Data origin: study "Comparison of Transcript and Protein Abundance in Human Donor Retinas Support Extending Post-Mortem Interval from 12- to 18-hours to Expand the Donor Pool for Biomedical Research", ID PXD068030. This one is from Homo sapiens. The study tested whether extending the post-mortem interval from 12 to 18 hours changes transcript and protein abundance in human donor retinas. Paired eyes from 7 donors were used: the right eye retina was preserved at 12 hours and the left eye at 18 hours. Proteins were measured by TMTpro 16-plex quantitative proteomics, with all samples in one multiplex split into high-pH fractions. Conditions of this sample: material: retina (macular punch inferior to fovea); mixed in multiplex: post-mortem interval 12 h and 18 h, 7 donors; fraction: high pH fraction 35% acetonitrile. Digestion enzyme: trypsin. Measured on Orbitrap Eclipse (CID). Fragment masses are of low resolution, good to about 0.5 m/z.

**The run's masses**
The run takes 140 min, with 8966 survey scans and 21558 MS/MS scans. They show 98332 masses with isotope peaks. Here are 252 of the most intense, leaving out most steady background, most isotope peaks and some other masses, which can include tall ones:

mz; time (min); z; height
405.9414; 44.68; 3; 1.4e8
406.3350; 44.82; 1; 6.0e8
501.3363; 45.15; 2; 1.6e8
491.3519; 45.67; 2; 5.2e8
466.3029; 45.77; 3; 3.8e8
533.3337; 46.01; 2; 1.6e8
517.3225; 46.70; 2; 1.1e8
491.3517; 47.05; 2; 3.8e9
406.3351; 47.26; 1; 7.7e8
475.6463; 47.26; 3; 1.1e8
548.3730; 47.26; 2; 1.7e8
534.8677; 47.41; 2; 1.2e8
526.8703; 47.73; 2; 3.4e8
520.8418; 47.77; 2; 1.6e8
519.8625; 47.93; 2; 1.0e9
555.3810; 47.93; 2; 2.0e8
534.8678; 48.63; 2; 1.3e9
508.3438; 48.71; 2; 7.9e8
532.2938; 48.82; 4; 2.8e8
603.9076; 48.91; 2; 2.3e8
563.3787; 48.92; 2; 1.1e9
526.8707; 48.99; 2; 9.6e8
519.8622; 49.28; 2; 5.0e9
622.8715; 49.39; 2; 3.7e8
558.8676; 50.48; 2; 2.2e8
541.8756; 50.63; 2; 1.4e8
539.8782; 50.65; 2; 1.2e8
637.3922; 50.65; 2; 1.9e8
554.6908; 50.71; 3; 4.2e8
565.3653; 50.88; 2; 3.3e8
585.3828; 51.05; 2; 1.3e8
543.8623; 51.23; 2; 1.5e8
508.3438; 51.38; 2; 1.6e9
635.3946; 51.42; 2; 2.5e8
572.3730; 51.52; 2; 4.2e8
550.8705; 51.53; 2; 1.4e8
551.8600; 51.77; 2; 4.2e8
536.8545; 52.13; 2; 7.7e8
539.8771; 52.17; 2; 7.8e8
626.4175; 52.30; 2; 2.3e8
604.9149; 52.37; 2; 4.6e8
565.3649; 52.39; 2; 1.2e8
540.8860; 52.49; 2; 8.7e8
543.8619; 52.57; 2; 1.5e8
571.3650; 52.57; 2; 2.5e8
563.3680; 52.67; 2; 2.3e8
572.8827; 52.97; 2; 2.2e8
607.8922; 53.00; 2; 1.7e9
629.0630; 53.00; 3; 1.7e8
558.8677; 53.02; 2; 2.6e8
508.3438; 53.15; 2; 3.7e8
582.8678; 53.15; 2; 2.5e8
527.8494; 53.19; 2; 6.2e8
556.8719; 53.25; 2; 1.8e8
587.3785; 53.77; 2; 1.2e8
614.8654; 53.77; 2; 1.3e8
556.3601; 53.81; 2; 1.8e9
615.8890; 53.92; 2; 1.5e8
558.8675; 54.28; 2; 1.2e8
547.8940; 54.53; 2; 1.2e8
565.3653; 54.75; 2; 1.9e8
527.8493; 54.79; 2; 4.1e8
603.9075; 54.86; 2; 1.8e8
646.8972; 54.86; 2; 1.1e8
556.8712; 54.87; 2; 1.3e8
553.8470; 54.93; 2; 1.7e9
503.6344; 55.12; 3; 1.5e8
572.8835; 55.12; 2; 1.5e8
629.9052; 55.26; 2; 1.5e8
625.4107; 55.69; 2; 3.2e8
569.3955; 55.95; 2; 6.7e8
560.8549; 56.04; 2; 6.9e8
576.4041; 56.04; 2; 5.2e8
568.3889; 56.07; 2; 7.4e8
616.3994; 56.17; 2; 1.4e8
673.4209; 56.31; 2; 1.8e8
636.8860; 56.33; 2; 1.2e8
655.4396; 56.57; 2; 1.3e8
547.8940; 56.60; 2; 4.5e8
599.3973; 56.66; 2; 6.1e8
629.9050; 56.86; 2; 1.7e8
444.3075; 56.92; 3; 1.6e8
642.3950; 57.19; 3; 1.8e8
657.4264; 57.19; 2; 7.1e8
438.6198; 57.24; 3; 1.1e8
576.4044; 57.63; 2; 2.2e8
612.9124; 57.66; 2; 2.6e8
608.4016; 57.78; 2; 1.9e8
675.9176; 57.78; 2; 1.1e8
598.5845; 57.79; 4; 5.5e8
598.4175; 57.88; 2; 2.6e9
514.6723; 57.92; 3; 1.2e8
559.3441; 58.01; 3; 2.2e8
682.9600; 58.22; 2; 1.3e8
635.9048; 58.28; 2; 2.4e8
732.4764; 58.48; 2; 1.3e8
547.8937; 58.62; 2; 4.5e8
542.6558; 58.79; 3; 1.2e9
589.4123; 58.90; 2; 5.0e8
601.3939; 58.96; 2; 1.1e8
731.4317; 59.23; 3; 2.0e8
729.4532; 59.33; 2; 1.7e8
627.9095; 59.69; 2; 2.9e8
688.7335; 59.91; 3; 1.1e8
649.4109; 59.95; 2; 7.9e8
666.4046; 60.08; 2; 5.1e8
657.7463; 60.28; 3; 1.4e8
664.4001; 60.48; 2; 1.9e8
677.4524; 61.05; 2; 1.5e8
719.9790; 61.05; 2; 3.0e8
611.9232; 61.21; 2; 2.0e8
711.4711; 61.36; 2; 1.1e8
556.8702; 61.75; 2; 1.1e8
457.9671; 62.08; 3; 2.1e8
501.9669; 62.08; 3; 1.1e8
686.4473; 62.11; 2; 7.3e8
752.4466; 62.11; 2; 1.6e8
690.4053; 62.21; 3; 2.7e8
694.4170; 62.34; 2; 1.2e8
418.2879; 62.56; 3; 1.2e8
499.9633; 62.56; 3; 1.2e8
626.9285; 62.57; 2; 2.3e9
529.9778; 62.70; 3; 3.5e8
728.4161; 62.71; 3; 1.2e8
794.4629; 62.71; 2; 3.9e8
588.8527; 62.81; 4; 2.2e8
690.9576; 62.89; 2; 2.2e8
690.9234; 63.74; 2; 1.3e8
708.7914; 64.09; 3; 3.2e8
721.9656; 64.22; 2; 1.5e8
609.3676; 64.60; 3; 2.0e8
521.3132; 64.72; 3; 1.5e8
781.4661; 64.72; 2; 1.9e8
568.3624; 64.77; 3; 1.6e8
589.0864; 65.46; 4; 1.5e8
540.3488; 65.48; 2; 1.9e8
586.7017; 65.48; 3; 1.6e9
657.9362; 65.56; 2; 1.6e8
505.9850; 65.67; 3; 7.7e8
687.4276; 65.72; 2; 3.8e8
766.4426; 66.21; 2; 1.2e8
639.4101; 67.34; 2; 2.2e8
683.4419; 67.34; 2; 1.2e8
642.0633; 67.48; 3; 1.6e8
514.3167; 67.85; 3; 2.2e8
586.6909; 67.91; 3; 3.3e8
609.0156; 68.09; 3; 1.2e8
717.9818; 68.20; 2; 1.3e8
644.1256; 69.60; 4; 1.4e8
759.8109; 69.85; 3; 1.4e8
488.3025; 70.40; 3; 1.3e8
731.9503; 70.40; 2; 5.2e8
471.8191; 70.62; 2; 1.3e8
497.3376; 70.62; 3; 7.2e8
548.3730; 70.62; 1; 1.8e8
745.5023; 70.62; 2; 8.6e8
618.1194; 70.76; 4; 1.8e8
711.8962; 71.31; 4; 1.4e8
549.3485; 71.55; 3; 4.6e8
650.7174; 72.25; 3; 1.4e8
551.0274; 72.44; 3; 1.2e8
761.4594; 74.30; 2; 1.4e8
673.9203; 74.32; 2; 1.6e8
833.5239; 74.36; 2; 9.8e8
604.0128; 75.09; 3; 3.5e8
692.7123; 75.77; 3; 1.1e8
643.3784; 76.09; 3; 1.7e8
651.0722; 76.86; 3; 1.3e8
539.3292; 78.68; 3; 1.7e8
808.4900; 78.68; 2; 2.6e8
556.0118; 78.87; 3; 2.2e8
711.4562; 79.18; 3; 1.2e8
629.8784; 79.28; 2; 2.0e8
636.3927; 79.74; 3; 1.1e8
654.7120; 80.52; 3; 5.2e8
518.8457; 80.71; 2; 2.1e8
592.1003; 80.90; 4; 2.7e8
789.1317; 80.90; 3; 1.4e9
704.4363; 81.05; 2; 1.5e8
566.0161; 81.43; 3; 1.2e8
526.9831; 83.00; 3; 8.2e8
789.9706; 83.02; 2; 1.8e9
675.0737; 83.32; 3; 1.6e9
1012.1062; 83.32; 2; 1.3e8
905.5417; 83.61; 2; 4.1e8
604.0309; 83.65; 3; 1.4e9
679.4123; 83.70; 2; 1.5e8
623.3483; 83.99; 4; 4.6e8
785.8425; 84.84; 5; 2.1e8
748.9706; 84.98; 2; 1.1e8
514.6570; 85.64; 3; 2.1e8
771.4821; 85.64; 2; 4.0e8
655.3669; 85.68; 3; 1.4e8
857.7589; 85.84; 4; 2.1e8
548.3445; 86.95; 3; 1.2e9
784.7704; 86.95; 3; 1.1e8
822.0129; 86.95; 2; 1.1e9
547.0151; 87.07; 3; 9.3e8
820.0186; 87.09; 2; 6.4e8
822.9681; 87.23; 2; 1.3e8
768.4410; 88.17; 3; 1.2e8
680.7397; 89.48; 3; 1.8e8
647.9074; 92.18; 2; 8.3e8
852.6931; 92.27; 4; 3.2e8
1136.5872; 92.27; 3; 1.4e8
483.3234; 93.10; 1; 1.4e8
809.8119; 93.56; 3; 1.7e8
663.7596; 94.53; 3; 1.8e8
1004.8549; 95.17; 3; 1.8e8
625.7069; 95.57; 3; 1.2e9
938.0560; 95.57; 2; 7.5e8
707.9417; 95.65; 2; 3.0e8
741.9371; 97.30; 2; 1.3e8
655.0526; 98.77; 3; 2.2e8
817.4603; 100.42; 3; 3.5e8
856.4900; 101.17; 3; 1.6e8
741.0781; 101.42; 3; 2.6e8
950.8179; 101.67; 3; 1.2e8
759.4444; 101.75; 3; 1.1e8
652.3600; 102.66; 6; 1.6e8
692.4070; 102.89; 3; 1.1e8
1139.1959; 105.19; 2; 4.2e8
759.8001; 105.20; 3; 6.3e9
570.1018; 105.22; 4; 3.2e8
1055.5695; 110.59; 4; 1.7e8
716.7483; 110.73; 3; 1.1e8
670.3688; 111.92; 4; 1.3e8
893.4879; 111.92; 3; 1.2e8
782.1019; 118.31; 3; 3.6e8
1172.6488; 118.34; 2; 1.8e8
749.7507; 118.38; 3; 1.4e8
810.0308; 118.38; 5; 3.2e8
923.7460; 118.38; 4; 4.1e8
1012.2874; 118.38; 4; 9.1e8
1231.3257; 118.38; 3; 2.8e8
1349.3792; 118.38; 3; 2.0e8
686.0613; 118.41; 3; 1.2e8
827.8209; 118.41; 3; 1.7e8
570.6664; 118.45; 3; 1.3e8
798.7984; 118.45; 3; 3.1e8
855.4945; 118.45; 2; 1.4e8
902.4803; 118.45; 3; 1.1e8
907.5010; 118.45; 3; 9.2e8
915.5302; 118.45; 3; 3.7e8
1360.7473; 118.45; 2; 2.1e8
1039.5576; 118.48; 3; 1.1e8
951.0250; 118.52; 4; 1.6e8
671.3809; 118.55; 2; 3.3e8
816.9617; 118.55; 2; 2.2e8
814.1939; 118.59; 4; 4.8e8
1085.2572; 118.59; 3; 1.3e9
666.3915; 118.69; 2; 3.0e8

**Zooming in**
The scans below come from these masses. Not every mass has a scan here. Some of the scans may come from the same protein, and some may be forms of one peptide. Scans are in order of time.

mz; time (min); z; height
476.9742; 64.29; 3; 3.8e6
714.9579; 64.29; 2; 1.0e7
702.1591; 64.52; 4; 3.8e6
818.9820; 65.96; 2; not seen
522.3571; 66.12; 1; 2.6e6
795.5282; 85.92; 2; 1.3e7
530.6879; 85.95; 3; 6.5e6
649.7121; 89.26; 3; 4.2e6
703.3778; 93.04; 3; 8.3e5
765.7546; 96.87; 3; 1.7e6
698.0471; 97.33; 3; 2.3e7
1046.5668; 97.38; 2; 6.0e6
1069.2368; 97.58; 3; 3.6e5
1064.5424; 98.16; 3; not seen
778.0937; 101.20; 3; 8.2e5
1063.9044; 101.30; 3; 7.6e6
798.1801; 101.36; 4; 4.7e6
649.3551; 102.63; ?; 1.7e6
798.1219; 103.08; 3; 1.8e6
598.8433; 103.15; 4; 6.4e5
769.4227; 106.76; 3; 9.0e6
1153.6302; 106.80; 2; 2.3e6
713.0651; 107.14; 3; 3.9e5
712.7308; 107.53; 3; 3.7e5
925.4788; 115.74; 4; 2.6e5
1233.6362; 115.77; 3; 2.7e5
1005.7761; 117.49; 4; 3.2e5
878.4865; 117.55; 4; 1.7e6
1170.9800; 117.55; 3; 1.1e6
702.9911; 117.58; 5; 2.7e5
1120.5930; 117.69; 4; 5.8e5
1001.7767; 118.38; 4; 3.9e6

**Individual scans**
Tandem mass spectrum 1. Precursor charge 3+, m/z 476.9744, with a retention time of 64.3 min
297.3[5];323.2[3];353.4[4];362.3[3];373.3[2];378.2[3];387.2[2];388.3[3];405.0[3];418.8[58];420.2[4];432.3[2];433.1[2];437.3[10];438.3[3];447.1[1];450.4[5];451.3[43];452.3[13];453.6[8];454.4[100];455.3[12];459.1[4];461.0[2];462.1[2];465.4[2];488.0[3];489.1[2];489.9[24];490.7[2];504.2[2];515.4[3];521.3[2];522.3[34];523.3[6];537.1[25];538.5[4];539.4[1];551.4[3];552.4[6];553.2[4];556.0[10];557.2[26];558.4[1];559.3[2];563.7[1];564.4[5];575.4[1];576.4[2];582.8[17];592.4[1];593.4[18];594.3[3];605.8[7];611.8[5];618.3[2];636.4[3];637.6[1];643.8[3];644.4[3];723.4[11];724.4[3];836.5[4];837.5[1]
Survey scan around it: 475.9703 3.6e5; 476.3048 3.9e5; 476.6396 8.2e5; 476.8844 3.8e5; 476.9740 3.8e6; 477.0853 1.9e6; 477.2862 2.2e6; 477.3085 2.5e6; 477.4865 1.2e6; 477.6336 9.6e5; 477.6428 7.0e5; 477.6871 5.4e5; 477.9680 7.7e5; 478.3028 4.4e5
What it could be:
1) (tmtpro)-GITFIAAK(tmtpro) (almost certain, 99%)
Marked peaks:
* 451.3 = y1
* 522.3 = y2
* 593.4 = y3
* 723.4 = b4
* 836.5 = b5
* 418.8 = b5++
* 454.4 = b6++
* 489.9 = b7++
* 452.3 = y1 M+1
* 523.3 = y2 M+1
* 594.3 = y3 M+1
* 724.4 = b4 M+1
* 837.5 = b5 M+1

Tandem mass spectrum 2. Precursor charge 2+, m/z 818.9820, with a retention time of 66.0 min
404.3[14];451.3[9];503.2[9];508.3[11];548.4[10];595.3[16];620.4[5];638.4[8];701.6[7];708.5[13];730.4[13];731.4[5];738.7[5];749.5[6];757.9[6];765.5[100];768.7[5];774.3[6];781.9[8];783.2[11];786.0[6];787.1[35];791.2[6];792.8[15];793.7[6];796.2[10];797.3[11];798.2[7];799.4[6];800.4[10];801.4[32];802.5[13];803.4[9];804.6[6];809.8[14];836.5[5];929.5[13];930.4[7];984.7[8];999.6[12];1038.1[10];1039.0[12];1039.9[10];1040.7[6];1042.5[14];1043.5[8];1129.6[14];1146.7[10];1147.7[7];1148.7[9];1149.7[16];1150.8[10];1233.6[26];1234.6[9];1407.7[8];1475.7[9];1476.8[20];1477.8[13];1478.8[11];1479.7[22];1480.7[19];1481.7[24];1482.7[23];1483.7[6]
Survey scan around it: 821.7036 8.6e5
What it could be:
1) (tmtpro)-VSFYQLSGK(tmtpro) (almost certain, 99%)
Marked peaks:
* 451.3 = y1
* 508.3 = y2
* 595.3 = y3
* 708.5 = y4
* 836.5 = y5
* 999.6 = y6
* 1146.7 = y7
* 1233.6 = y8
* 404.3 = b1
* 638.4 = b3
* 801.4 = b4
* 929.5 = b5
* 1042.5 = b6
* 1129.6 = b7
* 620.4 = b3-H2O
* 809.8 = precursor-H2O++
* 802.5 = b4 M+1
* 930.4 = b5 M+1
* 1043.5 = b6 M+1
* 1147.7 = y7 M+1
* 1234.6 = y8 M+1

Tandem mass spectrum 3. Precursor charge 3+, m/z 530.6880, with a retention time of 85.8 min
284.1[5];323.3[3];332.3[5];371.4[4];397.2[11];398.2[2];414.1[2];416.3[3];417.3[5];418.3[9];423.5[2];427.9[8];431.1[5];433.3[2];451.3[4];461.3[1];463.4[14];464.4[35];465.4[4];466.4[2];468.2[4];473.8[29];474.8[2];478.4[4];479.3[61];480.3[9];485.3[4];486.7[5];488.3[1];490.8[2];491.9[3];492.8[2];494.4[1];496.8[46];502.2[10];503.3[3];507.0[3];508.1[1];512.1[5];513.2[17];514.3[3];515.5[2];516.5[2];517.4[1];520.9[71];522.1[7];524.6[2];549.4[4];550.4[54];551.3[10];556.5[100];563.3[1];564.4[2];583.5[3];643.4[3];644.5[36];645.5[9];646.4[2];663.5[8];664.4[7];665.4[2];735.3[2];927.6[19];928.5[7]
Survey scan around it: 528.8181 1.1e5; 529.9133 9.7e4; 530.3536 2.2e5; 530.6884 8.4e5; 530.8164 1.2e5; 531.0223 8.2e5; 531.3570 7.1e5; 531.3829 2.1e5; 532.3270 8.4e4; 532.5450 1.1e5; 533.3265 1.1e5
What it could be:
1) (tmtpro)-LEPLGIIVK(tmtpro) (almost certain, 98%)
Marked peaks:
* 451.3 = y1
* 550.4 = y2
* 663.5 = y3
* 417.3 = y5++
* 473.8 = y6++
* 418.3 = b1
* 644.5 = b3
* 927.6 = b6
* 464.4 = b6++
* 520.9 = b7++
* 551.3 = y2 M+1
* 928.5 = b6 M+1

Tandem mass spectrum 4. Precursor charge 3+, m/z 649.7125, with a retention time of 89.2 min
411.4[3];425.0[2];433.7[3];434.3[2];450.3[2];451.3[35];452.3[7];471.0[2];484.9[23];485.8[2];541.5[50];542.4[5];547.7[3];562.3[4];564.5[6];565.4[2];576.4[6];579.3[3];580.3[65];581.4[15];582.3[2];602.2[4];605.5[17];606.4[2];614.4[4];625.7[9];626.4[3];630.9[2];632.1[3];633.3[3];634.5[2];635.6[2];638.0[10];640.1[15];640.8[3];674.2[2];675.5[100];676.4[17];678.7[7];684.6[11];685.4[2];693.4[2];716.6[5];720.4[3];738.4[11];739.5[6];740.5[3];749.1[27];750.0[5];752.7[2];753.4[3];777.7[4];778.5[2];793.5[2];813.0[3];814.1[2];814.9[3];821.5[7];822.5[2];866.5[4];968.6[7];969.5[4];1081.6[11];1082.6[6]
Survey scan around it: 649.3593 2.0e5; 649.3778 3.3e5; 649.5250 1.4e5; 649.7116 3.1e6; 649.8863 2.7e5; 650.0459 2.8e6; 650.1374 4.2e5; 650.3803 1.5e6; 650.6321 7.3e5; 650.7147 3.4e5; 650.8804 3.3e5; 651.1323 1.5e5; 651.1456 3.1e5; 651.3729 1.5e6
What it could be:
1) (tmtpro)-LFQQFLQSAEK(tmtpro) (almost certain, 99%)
Marked peaks:
* 451.3 = y1
* 580.3 = y2
* 738.4 = y4
* 866.5 = y5
* 433.7 = y5++
* 693.4 = b3
* 821.5 = b4
* 968.6 = b5
* 484.9 = b5++
* 1081.6 = b6
* 541.5 = b6++
* 605.5 = b7++
* 684.6 = b9++
* 749.1 = b10++
* 562.3 = y2-H2O
* 720.4 = y4-H2O
* 640.1 = b8-H2O++
* 675.5 = b9-H2O++ or b3-H2O
* 452.3 = y1 M+1
* 581.4 = y2 M+1
* 739.5 = y4 M+1
* 822.5 = b4 M+1
* 969.5 = b5 M+1
* 1082.6 = b6 M+1

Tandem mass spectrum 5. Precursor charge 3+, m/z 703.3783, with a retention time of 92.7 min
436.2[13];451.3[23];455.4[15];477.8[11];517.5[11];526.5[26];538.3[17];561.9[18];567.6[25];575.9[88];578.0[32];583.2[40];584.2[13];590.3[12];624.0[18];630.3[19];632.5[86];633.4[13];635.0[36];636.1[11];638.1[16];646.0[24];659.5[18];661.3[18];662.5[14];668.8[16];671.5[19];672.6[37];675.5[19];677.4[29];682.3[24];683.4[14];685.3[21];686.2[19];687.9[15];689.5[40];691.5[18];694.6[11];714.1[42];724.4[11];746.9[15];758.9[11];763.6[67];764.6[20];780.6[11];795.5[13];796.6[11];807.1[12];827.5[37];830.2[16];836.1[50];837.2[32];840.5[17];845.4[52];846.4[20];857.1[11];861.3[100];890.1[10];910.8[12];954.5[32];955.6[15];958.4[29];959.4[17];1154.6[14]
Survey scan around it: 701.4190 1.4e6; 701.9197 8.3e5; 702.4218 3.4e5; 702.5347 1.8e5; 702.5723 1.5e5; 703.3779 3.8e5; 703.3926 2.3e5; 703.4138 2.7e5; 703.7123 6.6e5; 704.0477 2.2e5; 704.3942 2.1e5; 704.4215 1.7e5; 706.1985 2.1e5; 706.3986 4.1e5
What it could be:
1) (tmtpro)-SATIYNPVIYVFM(ox)NR (almost certain, 99%)
Marked peaks:
* 436.2 = y3
* 583.2 = y4
* 682.3 = y5
* 845.4 = y6
* 958.4 = y7
* 1154.6 = y9
* 578.0 = y9++
* 635.0 = y10++
* 677.4 = b4
* 840.5 = b5
* 954.5 = b6
* 526.5 = b7++
* 575.9 = b8++
* 632.5 = b9++
* 714.1 = b10++
* 763.6 = b11++
* 584.2 = y4 M+1
* 846.4 = y6 M+1
* 955.6 = b6 M+1
* 959.4 = y7 M+1

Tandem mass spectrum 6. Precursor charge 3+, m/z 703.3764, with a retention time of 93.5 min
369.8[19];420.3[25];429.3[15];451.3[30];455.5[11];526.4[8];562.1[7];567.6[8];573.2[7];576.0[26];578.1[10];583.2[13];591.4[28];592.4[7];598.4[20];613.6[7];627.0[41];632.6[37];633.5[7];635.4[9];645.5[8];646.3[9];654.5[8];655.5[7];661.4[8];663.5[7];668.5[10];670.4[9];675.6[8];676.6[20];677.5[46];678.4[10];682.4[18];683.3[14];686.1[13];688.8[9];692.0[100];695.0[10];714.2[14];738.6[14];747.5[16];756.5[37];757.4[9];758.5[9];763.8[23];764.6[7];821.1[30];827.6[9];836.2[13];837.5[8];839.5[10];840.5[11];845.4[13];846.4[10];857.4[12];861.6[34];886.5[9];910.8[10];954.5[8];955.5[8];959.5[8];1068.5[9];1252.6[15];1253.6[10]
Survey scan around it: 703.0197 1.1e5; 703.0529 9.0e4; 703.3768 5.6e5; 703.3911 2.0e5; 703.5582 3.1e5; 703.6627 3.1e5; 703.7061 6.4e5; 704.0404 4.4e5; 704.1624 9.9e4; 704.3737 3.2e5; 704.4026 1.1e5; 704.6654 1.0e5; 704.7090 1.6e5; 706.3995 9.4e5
The same precursor as scan 5. The peaks in common include that scan's b8++, b9++, b10++, b11++, y4, y5, y6 and y9++.
What it could be:
1) (tmtpro)-SATIYNPVIYVFM(ox)NR (highly likely, 90%)
Marked peaks:
* 583.2 = y4
* 682.4 = y5
* 845.4 = y6
* 578.1 = y9++
* 677.5 = b4
* 840.5 = b5
* 954.5 = b6
* 526.4 = b7++
* 576.0 = b8++
* 632.6 = b9++
* 714.2 = b10++
* 763.8 = b11++
* 910.8 = b13++
* 678.4 = b4 M+1

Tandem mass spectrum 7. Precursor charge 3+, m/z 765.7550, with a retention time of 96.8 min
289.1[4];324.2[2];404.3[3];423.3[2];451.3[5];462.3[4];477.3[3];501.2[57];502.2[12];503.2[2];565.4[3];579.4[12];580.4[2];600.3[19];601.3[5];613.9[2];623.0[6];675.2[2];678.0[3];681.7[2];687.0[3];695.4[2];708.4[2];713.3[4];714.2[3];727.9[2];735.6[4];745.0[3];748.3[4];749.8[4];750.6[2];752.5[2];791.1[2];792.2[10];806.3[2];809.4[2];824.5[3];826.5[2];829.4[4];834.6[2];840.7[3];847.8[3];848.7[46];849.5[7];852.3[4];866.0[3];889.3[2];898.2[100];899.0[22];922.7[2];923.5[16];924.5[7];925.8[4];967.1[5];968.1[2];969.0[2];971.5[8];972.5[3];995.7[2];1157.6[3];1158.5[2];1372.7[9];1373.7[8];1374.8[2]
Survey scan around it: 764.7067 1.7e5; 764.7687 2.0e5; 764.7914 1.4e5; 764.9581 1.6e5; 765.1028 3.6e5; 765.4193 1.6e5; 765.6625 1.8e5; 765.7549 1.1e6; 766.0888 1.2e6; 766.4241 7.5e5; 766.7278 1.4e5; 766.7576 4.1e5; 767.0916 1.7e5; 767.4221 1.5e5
What it could be:
1) (tmtpro)-VYIGSFWSQPLLVPDNR (almost certain, 99%)
Marked peaks:
* 289.1 = y2
* 501.2 = y4
* 600.3 = y5
* 713.3 = y6
* 923.5 = y8
* 462.3 = y8++
* 404.3 = b1
* 824.5 = b5
* 971.5 = b6
* 1157.6 = b7
* 579.4 = b7++
* 623.0 = b8++
* 1372.7 = b9
* 687.0 = b9++
* 735.6 = b10++
* 792.2 = b11++
* 848.7 = b12++
* 898.2 = b13++
* 613.9 = b8-H2O++
* 502.2 = y4 M+1
* 601.3 = y5 M+1
* 924.5 = y8 M+1
* 972.5 = b6 M+1
* 1158.5 = b7 M+1
* 1373.7 = b9 M+1

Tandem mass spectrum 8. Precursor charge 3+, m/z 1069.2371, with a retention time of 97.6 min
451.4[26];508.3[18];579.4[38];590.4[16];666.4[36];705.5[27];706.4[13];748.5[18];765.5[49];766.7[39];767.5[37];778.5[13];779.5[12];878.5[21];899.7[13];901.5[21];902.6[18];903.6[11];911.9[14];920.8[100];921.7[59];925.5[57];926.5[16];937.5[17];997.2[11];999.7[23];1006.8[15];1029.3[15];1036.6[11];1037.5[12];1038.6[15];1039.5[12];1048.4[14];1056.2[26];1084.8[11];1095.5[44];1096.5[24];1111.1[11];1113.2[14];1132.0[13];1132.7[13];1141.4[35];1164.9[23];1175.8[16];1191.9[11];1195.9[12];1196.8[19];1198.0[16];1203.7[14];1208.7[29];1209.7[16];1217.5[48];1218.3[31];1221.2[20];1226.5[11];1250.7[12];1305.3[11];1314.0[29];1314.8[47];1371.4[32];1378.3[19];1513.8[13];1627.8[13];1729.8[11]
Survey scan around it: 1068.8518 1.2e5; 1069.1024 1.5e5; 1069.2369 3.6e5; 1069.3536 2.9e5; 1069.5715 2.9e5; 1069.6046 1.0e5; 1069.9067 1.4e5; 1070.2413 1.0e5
What it could be:
1) (tmtpro)-SVVSTFPM(ox)GSTVLDQQLGC(cam)LWQK(tmtpro) (almost certain, 99%)
Marked peaks:
* 451.4 = y1
* 579.4 = y2
* 765.5 = y3
* 878.5 = y4
* 1038.6 = y5
* 1095.5 = y6
* 1208.7 = y7
* 1141.4 = y17++
* 590.4 = b3
* 778.5 = b5
* 925.5 = b6
* 1226.5 = b9
* 1513.8 = b12
* 999.7 = b16++
* 1056.2 = b17++
* 1084.8 = b18++
* 1164.9 = b19++
* 1221.2 = b20++
* 1378.3 = b22++
* 1305.3 = b21-H2O++
* 748.5 = b12-H2O++ or y3-NH3
* 926.5 = b6 M+1
* 1039.5 = y5 M+1
* 1096.5 = y6 M+1
* 1209.7 = y7 M+1

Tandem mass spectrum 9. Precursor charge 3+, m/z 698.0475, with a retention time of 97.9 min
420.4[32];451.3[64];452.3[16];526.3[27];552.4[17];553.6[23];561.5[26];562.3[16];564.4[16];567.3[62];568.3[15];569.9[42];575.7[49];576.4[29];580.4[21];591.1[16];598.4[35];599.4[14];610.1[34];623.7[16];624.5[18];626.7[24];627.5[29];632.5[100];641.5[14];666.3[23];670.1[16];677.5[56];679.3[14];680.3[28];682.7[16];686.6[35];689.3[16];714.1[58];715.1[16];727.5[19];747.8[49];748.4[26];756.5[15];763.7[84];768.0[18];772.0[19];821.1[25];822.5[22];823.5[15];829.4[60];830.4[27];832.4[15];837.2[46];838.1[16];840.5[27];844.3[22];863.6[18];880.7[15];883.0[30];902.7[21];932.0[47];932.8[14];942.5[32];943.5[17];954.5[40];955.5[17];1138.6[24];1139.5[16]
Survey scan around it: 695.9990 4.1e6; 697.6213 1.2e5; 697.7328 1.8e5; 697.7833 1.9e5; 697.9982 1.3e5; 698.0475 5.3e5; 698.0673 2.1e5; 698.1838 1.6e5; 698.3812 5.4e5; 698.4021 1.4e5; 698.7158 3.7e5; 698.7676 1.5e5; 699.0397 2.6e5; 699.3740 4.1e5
Against scan 6, this peptide measures about 15.99 Da lighter. The peaks in common include scan 6's b4, b5, b6, b7++, b8++, b9++, b10++ and b11++. Shifted by that mass, divided by the ion's charge: that scan's b13++ to 902.7, y4 to 567.3, y5 to 666.3, y6 to 829.4, y9++ to 569.9.
What it could be:
1) (tmtpro)-SATIYNPVIYVFMNR (almost certain, 99%)
Marked peaks:
* 420.4 = y3
* 567.3 = y4
* 666.3 = y5
* 829.4 = y6
* 942.5 = y7
* 1138.6 = y9
* 569.9 = y9++
* 564.4 = b3
* 677.5 = b4
* 840.5 = b5
* 954.5 = b6
* 526.3 = b7++
* 575.7 = b8++
* 632.5 = b9++
* 714.1 = b10++
* 763.7 = b11++
* 837.2 = b12++
* 902.7 = b13++
* 822.5 = b5-H2O
* 568.3 = y4 M+1
* 823.5 = b5-H2O M+1
* 830.4 = y6 M+1
* 943.5 = y7 M+1
* 955.5 = b6 M+1
* 1139.5 = y9 M+1

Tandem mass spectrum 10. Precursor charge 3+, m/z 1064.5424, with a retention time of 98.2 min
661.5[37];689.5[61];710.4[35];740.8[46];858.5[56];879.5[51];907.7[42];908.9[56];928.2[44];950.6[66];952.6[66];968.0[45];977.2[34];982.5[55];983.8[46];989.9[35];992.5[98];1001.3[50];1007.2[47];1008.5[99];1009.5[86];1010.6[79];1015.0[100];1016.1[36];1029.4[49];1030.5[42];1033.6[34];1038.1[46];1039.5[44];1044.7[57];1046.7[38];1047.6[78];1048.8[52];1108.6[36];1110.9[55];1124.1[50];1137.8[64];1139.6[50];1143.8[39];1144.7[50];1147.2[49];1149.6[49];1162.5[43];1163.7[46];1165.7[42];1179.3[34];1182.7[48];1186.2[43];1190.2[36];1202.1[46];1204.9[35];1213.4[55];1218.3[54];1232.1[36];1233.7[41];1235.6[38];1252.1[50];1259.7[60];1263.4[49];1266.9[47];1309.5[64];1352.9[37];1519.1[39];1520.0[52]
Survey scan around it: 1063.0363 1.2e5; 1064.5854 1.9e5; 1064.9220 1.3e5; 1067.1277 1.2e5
What it could be: unidentified

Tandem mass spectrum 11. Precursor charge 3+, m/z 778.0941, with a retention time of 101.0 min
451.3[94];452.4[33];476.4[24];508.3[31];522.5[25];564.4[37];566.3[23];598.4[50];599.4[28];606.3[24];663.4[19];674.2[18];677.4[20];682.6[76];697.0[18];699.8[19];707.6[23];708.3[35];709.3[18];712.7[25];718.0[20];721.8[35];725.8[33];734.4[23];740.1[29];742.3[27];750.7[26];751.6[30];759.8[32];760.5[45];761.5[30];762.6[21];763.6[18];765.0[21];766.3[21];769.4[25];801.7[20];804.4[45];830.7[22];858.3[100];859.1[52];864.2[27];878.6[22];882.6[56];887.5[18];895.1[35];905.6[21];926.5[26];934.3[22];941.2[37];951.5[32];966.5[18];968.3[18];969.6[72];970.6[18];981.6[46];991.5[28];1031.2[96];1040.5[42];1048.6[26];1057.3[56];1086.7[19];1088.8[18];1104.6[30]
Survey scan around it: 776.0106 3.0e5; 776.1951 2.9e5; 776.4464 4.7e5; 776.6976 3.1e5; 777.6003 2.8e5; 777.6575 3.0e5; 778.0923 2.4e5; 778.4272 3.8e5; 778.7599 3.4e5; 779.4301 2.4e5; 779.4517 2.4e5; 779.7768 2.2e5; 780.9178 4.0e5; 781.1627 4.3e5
What it could be:
1) (tmtpro)-VSDYISPLLNFAAEHVPR (almost certain, 99%)
Marked peaks:
* 508.3 = y4
* 708.3 = y6
* 926.5 = y8
* 1040.5 = y9
* 682.6 = y12++
* 725.8 = y13++
* 864.2 = y15++
* 606.3 = b3
* 769.4 = b4
* 882.6 = b5
* 969.6 = b6
* 981.6 = b15++
* 1031.2 = b16++
* 1048.6 = b7-H2O
* 709.3 = y6 M+1
* 970.6 = b6 M+1

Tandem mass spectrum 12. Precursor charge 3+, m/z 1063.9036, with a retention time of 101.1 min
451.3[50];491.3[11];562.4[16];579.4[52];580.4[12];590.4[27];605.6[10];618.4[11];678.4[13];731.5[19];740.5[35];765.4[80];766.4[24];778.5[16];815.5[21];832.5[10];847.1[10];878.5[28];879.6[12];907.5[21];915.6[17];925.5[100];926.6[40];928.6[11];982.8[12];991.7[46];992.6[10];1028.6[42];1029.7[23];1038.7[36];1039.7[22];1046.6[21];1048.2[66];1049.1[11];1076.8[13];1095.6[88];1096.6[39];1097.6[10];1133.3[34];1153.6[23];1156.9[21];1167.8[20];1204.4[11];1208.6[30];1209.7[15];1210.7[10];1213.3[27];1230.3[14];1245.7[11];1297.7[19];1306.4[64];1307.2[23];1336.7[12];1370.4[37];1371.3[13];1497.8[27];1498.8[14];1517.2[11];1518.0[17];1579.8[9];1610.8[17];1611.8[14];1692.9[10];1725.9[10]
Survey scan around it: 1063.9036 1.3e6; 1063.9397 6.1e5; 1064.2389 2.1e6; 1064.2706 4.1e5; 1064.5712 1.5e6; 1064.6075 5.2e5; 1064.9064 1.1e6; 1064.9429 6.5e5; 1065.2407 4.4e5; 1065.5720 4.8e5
Against scan 8, this peptide measures about 16.00 Da lighter. Shared peaks include that scan's b6, y1, y2, y3, y4, y5, y6 and y7. Shifted by that mass, divided by the ion's charge: that scan's b12 to 1497.8, b16++ to 991.7, b17++ to 1048.2, b18++ to 1076.8, b19++ to 1156.9.
What it could be:
1) (tmtpro)-SVVSTFPMGSTVLDQQLGC(cam)LWQK(tmtpro) (almost certain, 99%)
Marked peaks:
* 451.3 = y1
* 579.4 = y2
* 765.4 = y3
* 878.5 = y4
* 1038.7 = y5
* 1095.6 = y6
* 1208.6 = y7
* 1336.7 = y8
* 1579.8 = y10
* 1692.9 = y11
* 847.1 = y11++
* 1133.3 = y17++
* 491.3 = b2
* 590.4 = b3
* 778.5 = b5
* 925.5 = b6
* 1153.6 = b8
* 1297.7 = b10
* 1497.8 = b12
* 1610.8 = b13
* 1725.9 = b14
* 991.7 = b16++
* 1048.2 = b17++
* 1076.8 = b18++
* 1156.9 = b19++
* 1213.3 = b20++
* 1306.4 = b21++
* 1370.4 = b22++
* 907.5 = b6-H2O
* 740.5 = b12-H2O++
* 562.4 = a3 or y2-NH3
* 580.4 = y2 M+1
* 766.4 = y3 M+1
* 879.6 = y4 M+1
* 926.6 = b6 M+1
* 1039.7 = y5 M+1
* 1096.6 = y6 M+1
* 1209.7 = y7 M+1
* 1498.8 = b12 M+1
* 1611.8 = b13 M+1

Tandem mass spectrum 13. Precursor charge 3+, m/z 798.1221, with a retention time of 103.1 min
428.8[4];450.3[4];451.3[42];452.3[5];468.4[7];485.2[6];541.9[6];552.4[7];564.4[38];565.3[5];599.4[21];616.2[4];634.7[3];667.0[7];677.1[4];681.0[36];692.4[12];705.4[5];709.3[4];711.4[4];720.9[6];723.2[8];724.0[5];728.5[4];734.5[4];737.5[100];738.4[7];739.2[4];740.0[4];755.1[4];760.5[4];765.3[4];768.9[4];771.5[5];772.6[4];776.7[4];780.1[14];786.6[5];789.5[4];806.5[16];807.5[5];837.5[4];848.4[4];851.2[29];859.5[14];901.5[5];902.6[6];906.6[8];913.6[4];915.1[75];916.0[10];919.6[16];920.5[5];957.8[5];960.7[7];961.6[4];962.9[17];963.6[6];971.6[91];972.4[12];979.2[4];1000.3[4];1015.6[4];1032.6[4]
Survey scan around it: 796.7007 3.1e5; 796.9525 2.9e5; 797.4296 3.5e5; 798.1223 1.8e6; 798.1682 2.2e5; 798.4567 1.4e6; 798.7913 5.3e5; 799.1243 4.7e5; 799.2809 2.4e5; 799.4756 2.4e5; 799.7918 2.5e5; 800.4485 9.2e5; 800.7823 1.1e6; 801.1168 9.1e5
What it could be:
1) (tmtpro)-ANHGGDIIDYLLNQLK(tmtpro) (almost certain, 99%)
Marked peaks:
* 451.3 = y1
* 564.4 = y2
* 692.4 = y3
* 806.5 = y4
* 919.6 = y5
* 1032.6 = y6
* 768.9 = y10++
* 681.0 = b10++
* 737.5 = b11++
* 851.2 = b13++
* 915.1 = b14++
* 971.6 = b15++
* 789.5 = y4-NH3
* 1015.6 = y6-NH3
* 599.4 = b9++ or a3
* 962.9 = b15-H2O++ or b15-NH3++
* 452.3 = y1 M+1
* 565.3 = y2 M+1
* 807.5 = y4 M+1
* 920.5 = y5 M+1

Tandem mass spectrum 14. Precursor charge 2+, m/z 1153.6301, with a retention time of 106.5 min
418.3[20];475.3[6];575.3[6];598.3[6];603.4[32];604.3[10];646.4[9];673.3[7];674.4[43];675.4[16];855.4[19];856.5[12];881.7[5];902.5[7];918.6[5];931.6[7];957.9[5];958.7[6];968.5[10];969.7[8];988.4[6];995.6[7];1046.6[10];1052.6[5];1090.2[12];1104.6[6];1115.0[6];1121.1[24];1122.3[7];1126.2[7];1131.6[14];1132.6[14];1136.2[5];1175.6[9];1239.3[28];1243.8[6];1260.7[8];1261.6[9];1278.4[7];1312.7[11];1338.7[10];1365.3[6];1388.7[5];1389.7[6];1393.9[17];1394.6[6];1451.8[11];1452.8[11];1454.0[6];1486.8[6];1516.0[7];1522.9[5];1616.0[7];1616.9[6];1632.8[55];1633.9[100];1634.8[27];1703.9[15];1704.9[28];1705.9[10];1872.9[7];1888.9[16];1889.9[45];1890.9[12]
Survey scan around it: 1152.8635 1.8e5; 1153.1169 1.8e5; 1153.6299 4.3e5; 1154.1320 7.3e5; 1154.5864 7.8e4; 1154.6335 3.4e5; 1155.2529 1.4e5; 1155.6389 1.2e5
What it could be:
1) (tmtpro)-LGQAPFQEYLGSLYFLR (almost certain, 99%)
Marked peaks:
* 598.3 = y4
* 855.4 = y7
* 968.5 = y8
* 1131.6 = y9
* 1260.7 = y10
* 1388.7 = y11
* 1632.8 = y13
* 1703.9 = y14
* 1888.9 = y16
* 418.3 = b1
* 475.3 = b2
* 603.4 = b3
* 674.4 = b4
* 918.6 = b6
* 1046.6 = b7
* 1175.6 = b8
* 1338.7 = b9
* 1451.8 = b10
* 575.3 = a3
* 646.4 = a4
* 604.3 = b3 M+1
* 675.4 = b4 M+1
* 856.5 = y7 M+1
* 1452.8 = b10 M+1

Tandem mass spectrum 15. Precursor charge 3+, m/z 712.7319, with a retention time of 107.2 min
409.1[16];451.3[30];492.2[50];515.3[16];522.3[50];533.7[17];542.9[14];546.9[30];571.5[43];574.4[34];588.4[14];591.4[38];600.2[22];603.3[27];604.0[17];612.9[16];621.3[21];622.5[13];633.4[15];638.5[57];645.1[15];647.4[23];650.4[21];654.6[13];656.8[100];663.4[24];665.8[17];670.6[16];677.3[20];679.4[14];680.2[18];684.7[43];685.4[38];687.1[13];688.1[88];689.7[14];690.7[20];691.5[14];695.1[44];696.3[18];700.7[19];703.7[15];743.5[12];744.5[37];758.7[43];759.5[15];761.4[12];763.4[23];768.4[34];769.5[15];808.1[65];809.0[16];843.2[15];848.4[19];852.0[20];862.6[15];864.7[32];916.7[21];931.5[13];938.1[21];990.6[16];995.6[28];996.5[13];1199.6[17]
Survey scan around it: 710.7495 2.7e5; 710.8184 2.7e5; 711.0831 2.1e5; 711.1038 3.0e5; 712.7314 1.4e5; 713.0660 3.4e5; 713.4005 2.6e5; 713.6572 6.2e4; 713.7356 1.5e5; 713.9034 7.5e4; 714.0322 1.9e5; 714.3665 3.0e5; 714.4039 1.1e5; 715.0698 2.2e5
What it could be:
1) (tmtpro)-IITTDFPLYFVIM(ox)SR (almost certain, 99%)
Marked peaks:
* 409.1 = y3
* 522.3 = y4
* 621.3 = y5
* 768.4 = y6
* 931.5 = y7
* 571.5 = y9++
* 645.1 = y10++
* 848.4 = b5
* 995.6 = b6
* 546.9 = b7++
* 684.7 = b9++
* 758.7 = b10++
* 808.1 = b11++
* 864.7 = b12++
* 938.1 = b13++
* 603.3 = b8++ or y5-H2O
* 769.5 = y6 M+1
* 996.5 = b6 M+1

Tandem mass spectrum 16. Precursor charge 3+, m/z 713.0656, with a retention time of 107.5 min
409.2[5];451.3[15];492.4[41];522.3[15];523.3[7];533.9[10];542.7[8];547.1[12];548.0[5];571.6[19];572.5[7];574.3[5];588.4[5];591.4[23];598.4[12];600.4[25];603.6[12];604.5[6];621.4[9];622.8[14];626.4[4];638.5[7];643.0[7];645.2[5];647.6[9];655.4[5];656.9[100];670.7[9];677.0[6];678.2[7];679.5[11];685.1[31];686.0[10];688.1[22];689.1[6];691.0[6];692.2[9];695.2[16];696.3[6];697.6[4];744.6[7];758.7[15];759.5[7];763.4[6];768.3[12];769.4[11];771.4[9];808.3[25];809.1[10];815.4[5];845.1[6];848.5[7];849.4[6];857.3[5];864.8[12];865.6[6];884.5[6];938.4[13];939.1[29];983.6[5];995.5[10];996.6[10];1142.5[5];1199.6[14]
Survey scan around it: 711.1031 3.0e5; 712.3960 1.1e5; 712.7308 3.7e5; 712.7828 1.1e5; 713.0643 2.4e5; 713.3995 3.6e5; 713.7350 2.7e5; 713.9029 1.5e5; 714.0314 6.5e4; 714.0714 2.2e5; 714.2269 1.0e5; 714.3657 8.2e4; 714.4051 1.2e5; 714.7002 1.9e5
What it could be:
1) (tmtpro)-IITTDFPLYFVIM(ox)SR with an M+1 precursor (more likely than not, 80%)
Marked peaks:
* 409.2 = y3
* 522.3 = y4
* 621.4 = y5
* 768.3 = y6
* 571.6 = y9++
* 848.5 = b5
* 995.5 = b6
* 547.1 = b7++
* 603.6 = b8++
* 685.1 = b9++
* 758.7 = b10++
* 808.3 = b11++
* 864.8 = b12++
* 938.4 = b13++

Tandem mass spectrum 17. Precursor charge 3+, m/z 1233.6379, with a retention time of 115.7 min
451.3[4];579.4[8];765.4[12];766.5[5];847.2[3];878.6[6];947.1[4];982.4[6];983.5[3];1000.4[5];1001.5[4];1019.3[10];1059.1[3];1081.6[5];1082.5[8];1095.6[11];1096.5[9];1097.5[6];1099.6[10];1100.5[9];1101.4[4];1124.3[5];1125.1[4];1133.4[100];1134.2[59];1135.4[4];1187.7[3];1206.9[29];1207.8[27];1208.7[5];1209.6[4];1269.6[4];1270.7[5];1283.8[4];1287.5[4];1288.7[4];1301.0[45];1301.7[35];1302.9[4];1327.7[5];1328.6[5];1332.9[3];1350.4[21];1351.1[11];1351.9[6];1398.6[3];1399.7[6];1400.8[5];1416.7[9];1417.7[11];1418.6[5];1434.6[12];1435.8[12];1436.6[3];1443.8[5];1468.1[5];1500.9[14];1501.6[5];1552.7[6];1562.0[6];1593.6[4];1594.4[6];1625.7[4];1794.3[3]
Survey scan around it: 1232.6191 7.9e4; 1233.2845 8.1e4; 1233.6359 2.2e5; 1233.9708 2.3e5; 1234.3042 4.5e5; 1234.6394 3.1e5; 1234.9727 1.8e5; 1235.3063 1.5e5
Compared with scan 12, the neutral mass is about 509.20 Da heavier. The peaks in common include scan 12's y1, y2, y3, y4, y6 and y17++. Moved by the same mass: that scan's b2 to 1000.4 (b9 here), b3 to 1099.6 (b10 here), b5 to 1287.5 (b12 here).
What it could be:
1) IWDVSVNSVVSTFPMGSTVLDQQLGC(cam)LWQK(tmtpro) (almost certain, 99%)
Marked peaks:
* 451.3 = y1
* 579.4 = y2
* 765.4 = y3
* 878.6 = y4
* 1095.6 = y6
* 947.1 = y13++
* 1019.3 = y15++
* 1133.4 = y17++
* 1206.9 = y18++
* 1301.0 = y20++
* 1350.4 = y21++
* 1399.7 = y22++
* 1593.6 = y26++
* 1000.4 = b9
* 1099.6 = b10
* 1287.5 = b12
* 982.4 = b9-H2O
* 1081.6 = b10-H2O
* 1082.5 = b10-NH3
* 1269.6 = b12-H2O
* 1270.7 = b12-NH3
* 1416.7 = b13-H2O
* 1417.7 = b13-NH3
* 1434.6 = b13 or y23-H2O++
* 766.5 = y3 M+1
* 1096.5 = y6 M+1
* 1100.5 = b10 M+1
* 1288.7 = b12 M+1
* 1418.6 = b13-NH3 M+1

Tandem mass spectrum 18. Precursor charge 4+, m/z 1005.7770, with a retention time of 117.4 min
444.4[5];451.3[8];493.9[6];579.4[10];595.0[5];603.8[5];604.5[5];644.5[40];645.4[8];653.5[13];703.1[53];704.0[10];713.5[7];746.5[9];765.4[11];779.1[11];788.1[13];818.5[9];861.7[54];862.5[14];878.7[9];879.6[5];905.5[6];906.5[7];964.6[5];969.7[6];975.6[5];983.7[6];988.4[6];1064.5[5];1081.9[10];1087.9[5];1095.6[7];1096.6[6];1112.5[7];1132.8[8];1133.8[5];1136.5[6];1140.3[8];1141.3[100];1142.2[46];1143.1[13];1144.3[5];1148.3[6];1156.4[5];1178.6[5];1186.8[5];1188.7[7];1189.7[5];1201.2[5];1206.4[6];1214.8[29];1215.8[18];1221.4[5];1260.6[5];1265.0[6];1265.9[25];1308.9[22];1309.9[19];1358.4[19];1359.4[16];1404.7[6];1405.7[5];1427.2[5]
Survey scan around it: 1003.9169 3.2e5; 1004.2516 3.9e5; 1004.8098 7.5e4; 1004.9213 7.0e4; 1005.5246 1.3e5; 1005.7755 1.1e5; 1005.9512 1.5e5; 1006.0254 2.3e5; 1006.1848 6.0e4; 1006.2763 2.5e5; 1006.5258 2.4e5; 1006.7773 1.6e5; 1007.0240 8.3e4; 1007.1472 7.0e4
Compared with scan 17, this peptide measures about 321.19 Da heavier. Shared peaks include scan 17's y1, y2, y3, y4 and y6.
What it could be:
1) (tmtpro)-IWDVSVN(deam)SVVSTFPM(ox)GSTVLDQQLGC(cam)LWQK(tmtpro) (highly likely, 85%)
Marked peaks:
* 451.3 = y1
* 579.4 = y2
* 765.4 = y3
* 878.7 = y4
* 1095.6 = y6
* 1141.3 = y17++
* 1214.8 = y18++
* 1308.9 = y20++
* 1358.4 = y21++
* 604.5 = b2
* 818.5 = b4
* 905.5 = b5
* 653.5 = b9++
* 1404.7 = b10
* 703.1 = b10++
* 746.5 = b11++
* 1064.5 = b17++
* 1188.7 = b8-H2O
* 861.7 = y4-NH3 or b13-H2O++
* 879.6 = y4 M+1
* 1096.6 = y6 M+1
* 1405.7 = b10 M+1

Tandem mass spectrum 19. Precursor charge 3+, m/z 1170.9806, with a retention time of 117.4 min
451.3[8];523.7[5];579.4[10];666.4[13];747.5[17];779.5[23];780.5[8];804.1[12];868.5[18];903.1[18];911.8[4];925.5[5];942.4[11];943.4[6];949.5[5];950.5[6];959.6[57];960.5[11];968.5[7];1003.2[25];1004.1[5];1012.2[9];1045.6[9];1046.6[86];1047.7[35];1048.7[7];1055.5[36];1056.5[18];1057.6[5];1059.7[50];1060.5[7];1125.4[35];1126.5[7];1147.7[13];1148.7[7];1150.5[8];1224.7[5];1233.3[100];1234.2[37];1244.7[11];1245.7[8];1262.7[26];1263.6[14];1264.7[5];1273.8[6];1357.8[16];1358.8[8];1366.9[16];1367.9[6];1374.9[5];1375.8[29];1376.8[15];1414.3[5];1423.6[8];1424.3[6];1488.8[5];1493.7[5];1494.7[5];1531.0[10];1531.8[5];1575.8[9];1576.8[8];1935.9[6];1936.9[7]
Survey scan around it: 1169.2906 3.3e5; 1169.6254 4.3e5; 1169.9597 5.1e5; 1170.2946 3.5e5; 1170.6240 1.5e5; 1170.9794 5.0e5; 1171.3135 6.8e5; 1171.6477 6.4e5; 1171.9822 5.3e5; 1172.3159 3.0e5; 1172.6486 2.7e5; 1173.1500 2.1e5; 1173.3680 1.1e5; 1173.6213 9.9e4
What it could be:
1) (tmtpro)-FMC(cam)AQLPNQVLESISIIDTPGILSGAK(tmtpro) (almost certain, 99%)
Marked peaks:
* 451.3 = y1
* 579.4 = y3
* 666.4 = y4
* 779.5 = y5
* 949.5 = y7
* 1046.6 = y8
* 523.7 = y8++
* 1147.7 = y9
* 1262.7 = y10
* 1375.8 = y11
* 1488.8 = y12
* 1575.8 = y13
* 942.4 = b5
* 1055.5 = b6
* 1493.7 = b10
* 747.5 = b10++
* 804.1 = b11++
* 868.5 = b12++
* 1935.9 = b14
* 968.5 = b14++
* 1012.2 = b15++
* 1125.4 = b17++
* 1233.3 = b19++
* 1366.9 = b22++
* 1423.6 = b23++
* 1531.0 = b26++
* 1244.7 = y10-H2O
* 925.5 = b5-NH3
* 903.1 = b13-H2O++
* 959.6 = b14-H2O++
* 1003.2 = b15-H2O++
* 1414.3 = b23-H2O++
* 1357.8 = y11-H2O or b22-H2O++
* 780.5 = y5 M+1
* 943.4 = b5 M+1
* 1047.7 = y8 M+1
* 1056.5 = b6 M+1
* 1148.7 = y9 M+1
* 1263.6 = y10 M+1
* 1376.8 = y11 M+1
* 1576.8 = y13 M+1
* 1936.9 = b14 M+1

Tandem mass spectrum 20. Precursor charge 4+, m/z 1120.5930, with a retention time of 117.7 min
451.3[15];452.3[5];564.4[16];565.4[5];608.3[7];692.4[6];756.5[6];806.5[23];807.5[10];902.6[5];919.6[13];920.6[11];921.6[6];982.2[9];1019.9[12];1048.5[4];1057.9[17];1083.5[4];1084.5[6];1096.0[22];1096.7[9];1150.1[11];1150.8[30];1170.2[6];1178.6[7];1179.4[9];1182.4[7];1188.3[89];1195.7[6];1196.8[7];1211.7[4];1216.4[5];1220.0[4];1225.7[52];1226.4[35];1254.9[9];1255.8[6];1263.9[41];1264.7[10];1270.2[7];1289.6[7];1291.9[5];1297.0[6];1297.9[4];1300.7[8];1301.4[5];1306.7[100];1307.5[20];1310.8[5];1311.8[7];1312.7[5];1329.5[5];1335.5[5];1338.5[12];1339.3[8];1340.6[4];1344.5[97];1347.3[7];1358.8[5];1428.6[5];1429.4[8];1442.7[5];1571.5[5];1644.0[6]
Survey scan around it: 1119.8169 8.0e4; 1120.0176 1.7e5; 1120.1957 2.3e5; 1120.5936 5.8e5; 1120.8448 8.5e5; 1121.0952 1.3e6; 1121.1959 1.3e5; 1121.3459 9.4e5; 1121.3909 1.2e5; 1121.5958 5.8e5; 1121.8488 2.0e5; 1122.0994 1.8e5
Against scan 13, the neutral mass is about 2087.00 Da heavier. The peaks in common include scan 13's y1, y2, y3, y4 and y5.
What it could be:
1) (tmtpro)-DTSPGSAYQEGGGLYALGLIHANHGGDIIDYLLNQLK(tmtpro) (almost certain, 99%)
Marked peaks:
* 451.3 = y1
* 564.4 = y2
* 692.4 = y3
* 806.5 = y4
* 919.6 = y5
* 1195.7 = y7
* 1310.8 = y8
* 1226.4 = y19++
* 1254.9 = y20++
* 1428.6 = y23++
* 608.3 = b3
* 1083.5 = b8
* 1211.7 = b9
* 1340.6 = b10
* 1196.8 = b21++
* 982.2 = b27+++
* 1019.9 = b28+++
* 1150.1 = b31+++
* 1178.6 = y7-NH3
* 452.3 = y1 M+1
* 565.4 = y2 M+1
* 807.5 = y4 M+1

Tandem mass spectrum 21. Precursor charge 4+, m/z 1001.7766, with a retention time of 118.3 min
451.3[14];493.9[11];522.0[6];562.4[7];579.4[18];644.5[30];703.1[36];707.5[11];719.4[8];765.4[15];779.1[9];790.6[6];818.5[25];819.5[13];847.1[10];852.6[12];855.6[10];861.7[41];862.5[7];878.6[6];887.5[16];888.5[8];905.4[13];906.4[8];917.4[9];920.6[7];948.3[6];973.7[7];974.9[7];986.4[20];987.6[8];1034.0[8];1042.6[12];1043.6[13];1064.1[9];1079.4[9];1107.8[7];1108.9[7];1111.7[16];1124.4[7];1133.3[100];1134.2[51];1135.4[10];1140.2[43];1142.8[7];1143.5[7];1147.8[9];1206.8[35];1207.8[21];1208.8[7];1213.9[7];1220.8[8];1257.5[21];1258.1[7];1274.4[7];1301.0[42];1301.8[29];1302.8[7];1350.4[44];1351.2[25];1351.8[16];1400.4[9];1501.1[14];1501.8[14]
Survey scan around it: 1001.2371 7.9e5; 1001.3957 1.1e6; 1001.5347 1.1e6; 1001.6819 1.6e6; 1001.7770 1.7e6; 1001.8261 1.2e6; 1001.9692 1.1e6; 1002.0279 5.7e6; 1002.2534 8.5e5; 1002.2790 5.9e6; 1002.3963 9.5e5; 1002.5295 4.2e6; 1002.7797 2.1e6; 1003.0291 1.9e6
Against scan 18, the neutral mass is about 16.00 Da lighter. The peaks in common include scan 18's b4, b5, b10++, y1, y2, y3 and y4. Moved by the same mass, divided by the ion's charge: that scan's y17++ to 1133.3, y18++ to 1206.8, y20++ to 1301.0, y21++ to 1350.4.
What it could be:
1) (tmtpro)-IWDVSVN(deam)SVVSTFPMGSTVLDQQLGC(cam)LWQK(tmtpro) (more likely than not, 75%)
2) (tmtpro)-IWDVSVNSVVSTFPMGSTVLDQQ(deam)LGC(cam)LWQK(tmtpro) (less likely, 5%)
Marked peaks (top candidate):
* 451.3 = y1
* 579.4 = y2
* 765.4 = y3
* 878.6 = y4
* 847.1 = y11++
* 1133.3 = y17++
* 1206.8 = y18++
* 1257.5 = y19++
* 1301.0 = y20++
* 1350.4 = y21++
* 1501.1 = y24++
* 719.4 = b3
* 818.5 = b4
* 905.4 = b5
* 703.1 = b10++
* 562.4 = y2-NH3
* 887.5 = b5-H2O
* 1147.8 = b19-H2O++
* 819.5 = b4 M+1
* 888.5 = b5-H2O M+1
* 906.4 = b5 M+1

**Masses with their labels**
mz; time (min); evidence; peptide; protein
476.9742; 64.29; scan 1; (tmtpro)-GITFIAAK(tmtpro); CTSD
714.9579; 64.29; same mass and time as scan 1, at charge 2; (tmtpro)-GITFIAAK(tmtpro); CTSD
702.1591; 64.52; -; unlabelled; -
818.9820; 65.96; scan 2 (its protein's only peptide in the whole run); (tmtpro)-VSFYQLSGK(tmtpro); IFT122 (rests on one peptide)
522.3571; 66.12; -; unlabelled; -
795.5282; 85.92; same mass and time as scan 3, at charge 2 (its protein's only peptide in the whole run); (tmtpro)-LEPLGIIVK(tmtpro); ASCC3 (rests on one peptide)
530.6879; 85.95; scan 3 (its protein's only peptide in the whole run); (tmtpro)-LEPLGIIVK(tmtpro); ASCC3 (rests on one peptide)
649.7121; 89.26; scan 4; (tmtpro)-LFQQFLQSAEK(tmtpro); GRK1
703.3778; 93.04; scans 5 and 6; (tmtpro)-SATIYNPVIYVFM(ox)NR; OPN1MW2 (or a close relative)
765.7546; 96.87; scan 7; (tmtpro)-VYIGSFWSQPLLVPDNR; EHD2
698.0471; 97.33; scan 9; (tmtpro)-SATIYNPVIYVFMNR; OPN1MW2 (or a close relative)
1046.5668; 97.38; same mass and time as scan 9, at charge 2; (tmtpro)-SATIYNPVIYVFMNR; OPN1MW2 (or a close relative)
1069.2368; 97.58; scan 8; (tmtpro)-SVVSTFPM(ox)GSTVLDQQLGC(cam)LWQK(tmtpro); WDR1
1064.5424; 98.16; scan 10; unlabelled; -
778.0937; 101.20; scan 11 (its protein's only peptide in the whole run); (tmtpro)-VSDYISPLLNFAAEHVPR; ENTPD4 (rests on one peptide)
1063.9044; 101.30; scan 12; (tmtpro)-SVVSTFPMGSTVLDQQLGC(cam)LWQK(tmtpro); WDR1
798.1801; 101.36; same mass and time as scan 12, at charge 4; (tmtpro)-SVVSTFPMGSTVLDQQLGC(cam)LWQK(tmtpro); WDR1
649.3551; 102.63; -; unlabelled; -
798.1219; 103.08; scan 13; (tmtpro)-ANHGGDIIDYLLNQLK(tmtpro); PSMD1
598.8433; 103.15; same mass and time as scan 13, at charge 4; (tmtpro)-ANHGGDIIDYLLNQLK(tmtpro); PSMD1
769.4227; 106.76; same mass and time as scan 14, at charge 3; (tmtpro)-LGQAPFQEYLGSLYFLR; GRK1
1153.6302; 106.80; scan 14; (tmtpro)-LGQAPFQEYLGSLYFLR; GRK1
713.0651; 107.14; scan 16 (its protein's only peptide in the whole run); (tmtpro)-IITTDFPLYFVIM(ox)SR with an M+1 precursor (uncertain); ANK1, if the peptide is right (rests on one peptide)
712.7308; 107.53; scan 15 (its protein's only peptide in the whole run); (tmtpro)-IITTDFPLYFVIM(ox)SR; ANK1 (rests on one peptide)
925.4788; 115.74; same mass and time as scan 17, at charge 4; IWDVSVNSVVSTFPMGSTVLDQQLGC(cam)LWQK(tmtpro); WDR1
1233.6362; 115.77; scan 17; IWDVSVNSVVSTFPMGSTVLDQQLGC(cam)LWQK(tmtpro); WDR1
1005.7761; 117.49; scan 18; (tmtpro)-IWDVSVN(deam)SVVSTFPM(ox)GSTVLDQQLGC(cam)LWQK(tmtpro); WDR1
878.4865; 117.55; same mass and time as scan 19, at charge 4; (tmtpro)-FMC(cam)AQLPNQVLESISIIDTPGILSGAK(tmtpro); EHD2
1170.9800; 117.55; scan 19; (tmtpro)-FMC(cam)AQLPNQVLESISIIDTPGILSGAK(tmtpro); EHD2
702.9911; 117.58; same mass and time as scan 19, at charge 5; (tmtpro)-FMC(cam)AQLPNQVLESISIIDTPGILSGAK(tmtpro); EHD2
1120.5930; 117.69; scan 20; (tmtpro)-DTSPGSAYQEGGGLYALGLIHANHGGDIIDYLLNQLK(tmtpro); PSMD1
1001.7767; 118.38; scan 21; (tmtpro)-IWDVSVN(deam)SVVSTFPMGSTVLDQQLGC(cam)LWQK(tmtpro) (uncertain); WDR1, if the peptide is right

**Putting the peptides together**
- Scans 4 and 14: 2 peptides of Rhodopsin kinase GRK1 (GRK1, Q15835). These scans cover residues 71-81 and 157-173 of its 563 residues.
- Scans 7 and 19: 2 peptides of EH domain-containing protein 2 (EHD2, Q9NZN4). These scans cover residues 136-162 and 252-268 of its 543 residues.
- Scans 8, 12, 17 and 18: 2 peptides of WD repeat-containing protein 1 (WDR1, O75083). These scans cover residues 260-289 of its 606 residues. Scan 21 may belong here too.
- Scans 13 and 20: 2 peptides of 26S proteasome non-ATPase regulatory subunit 1 (PSMD1, Q99460). These scans cover residues 430-466 of its 953 residues.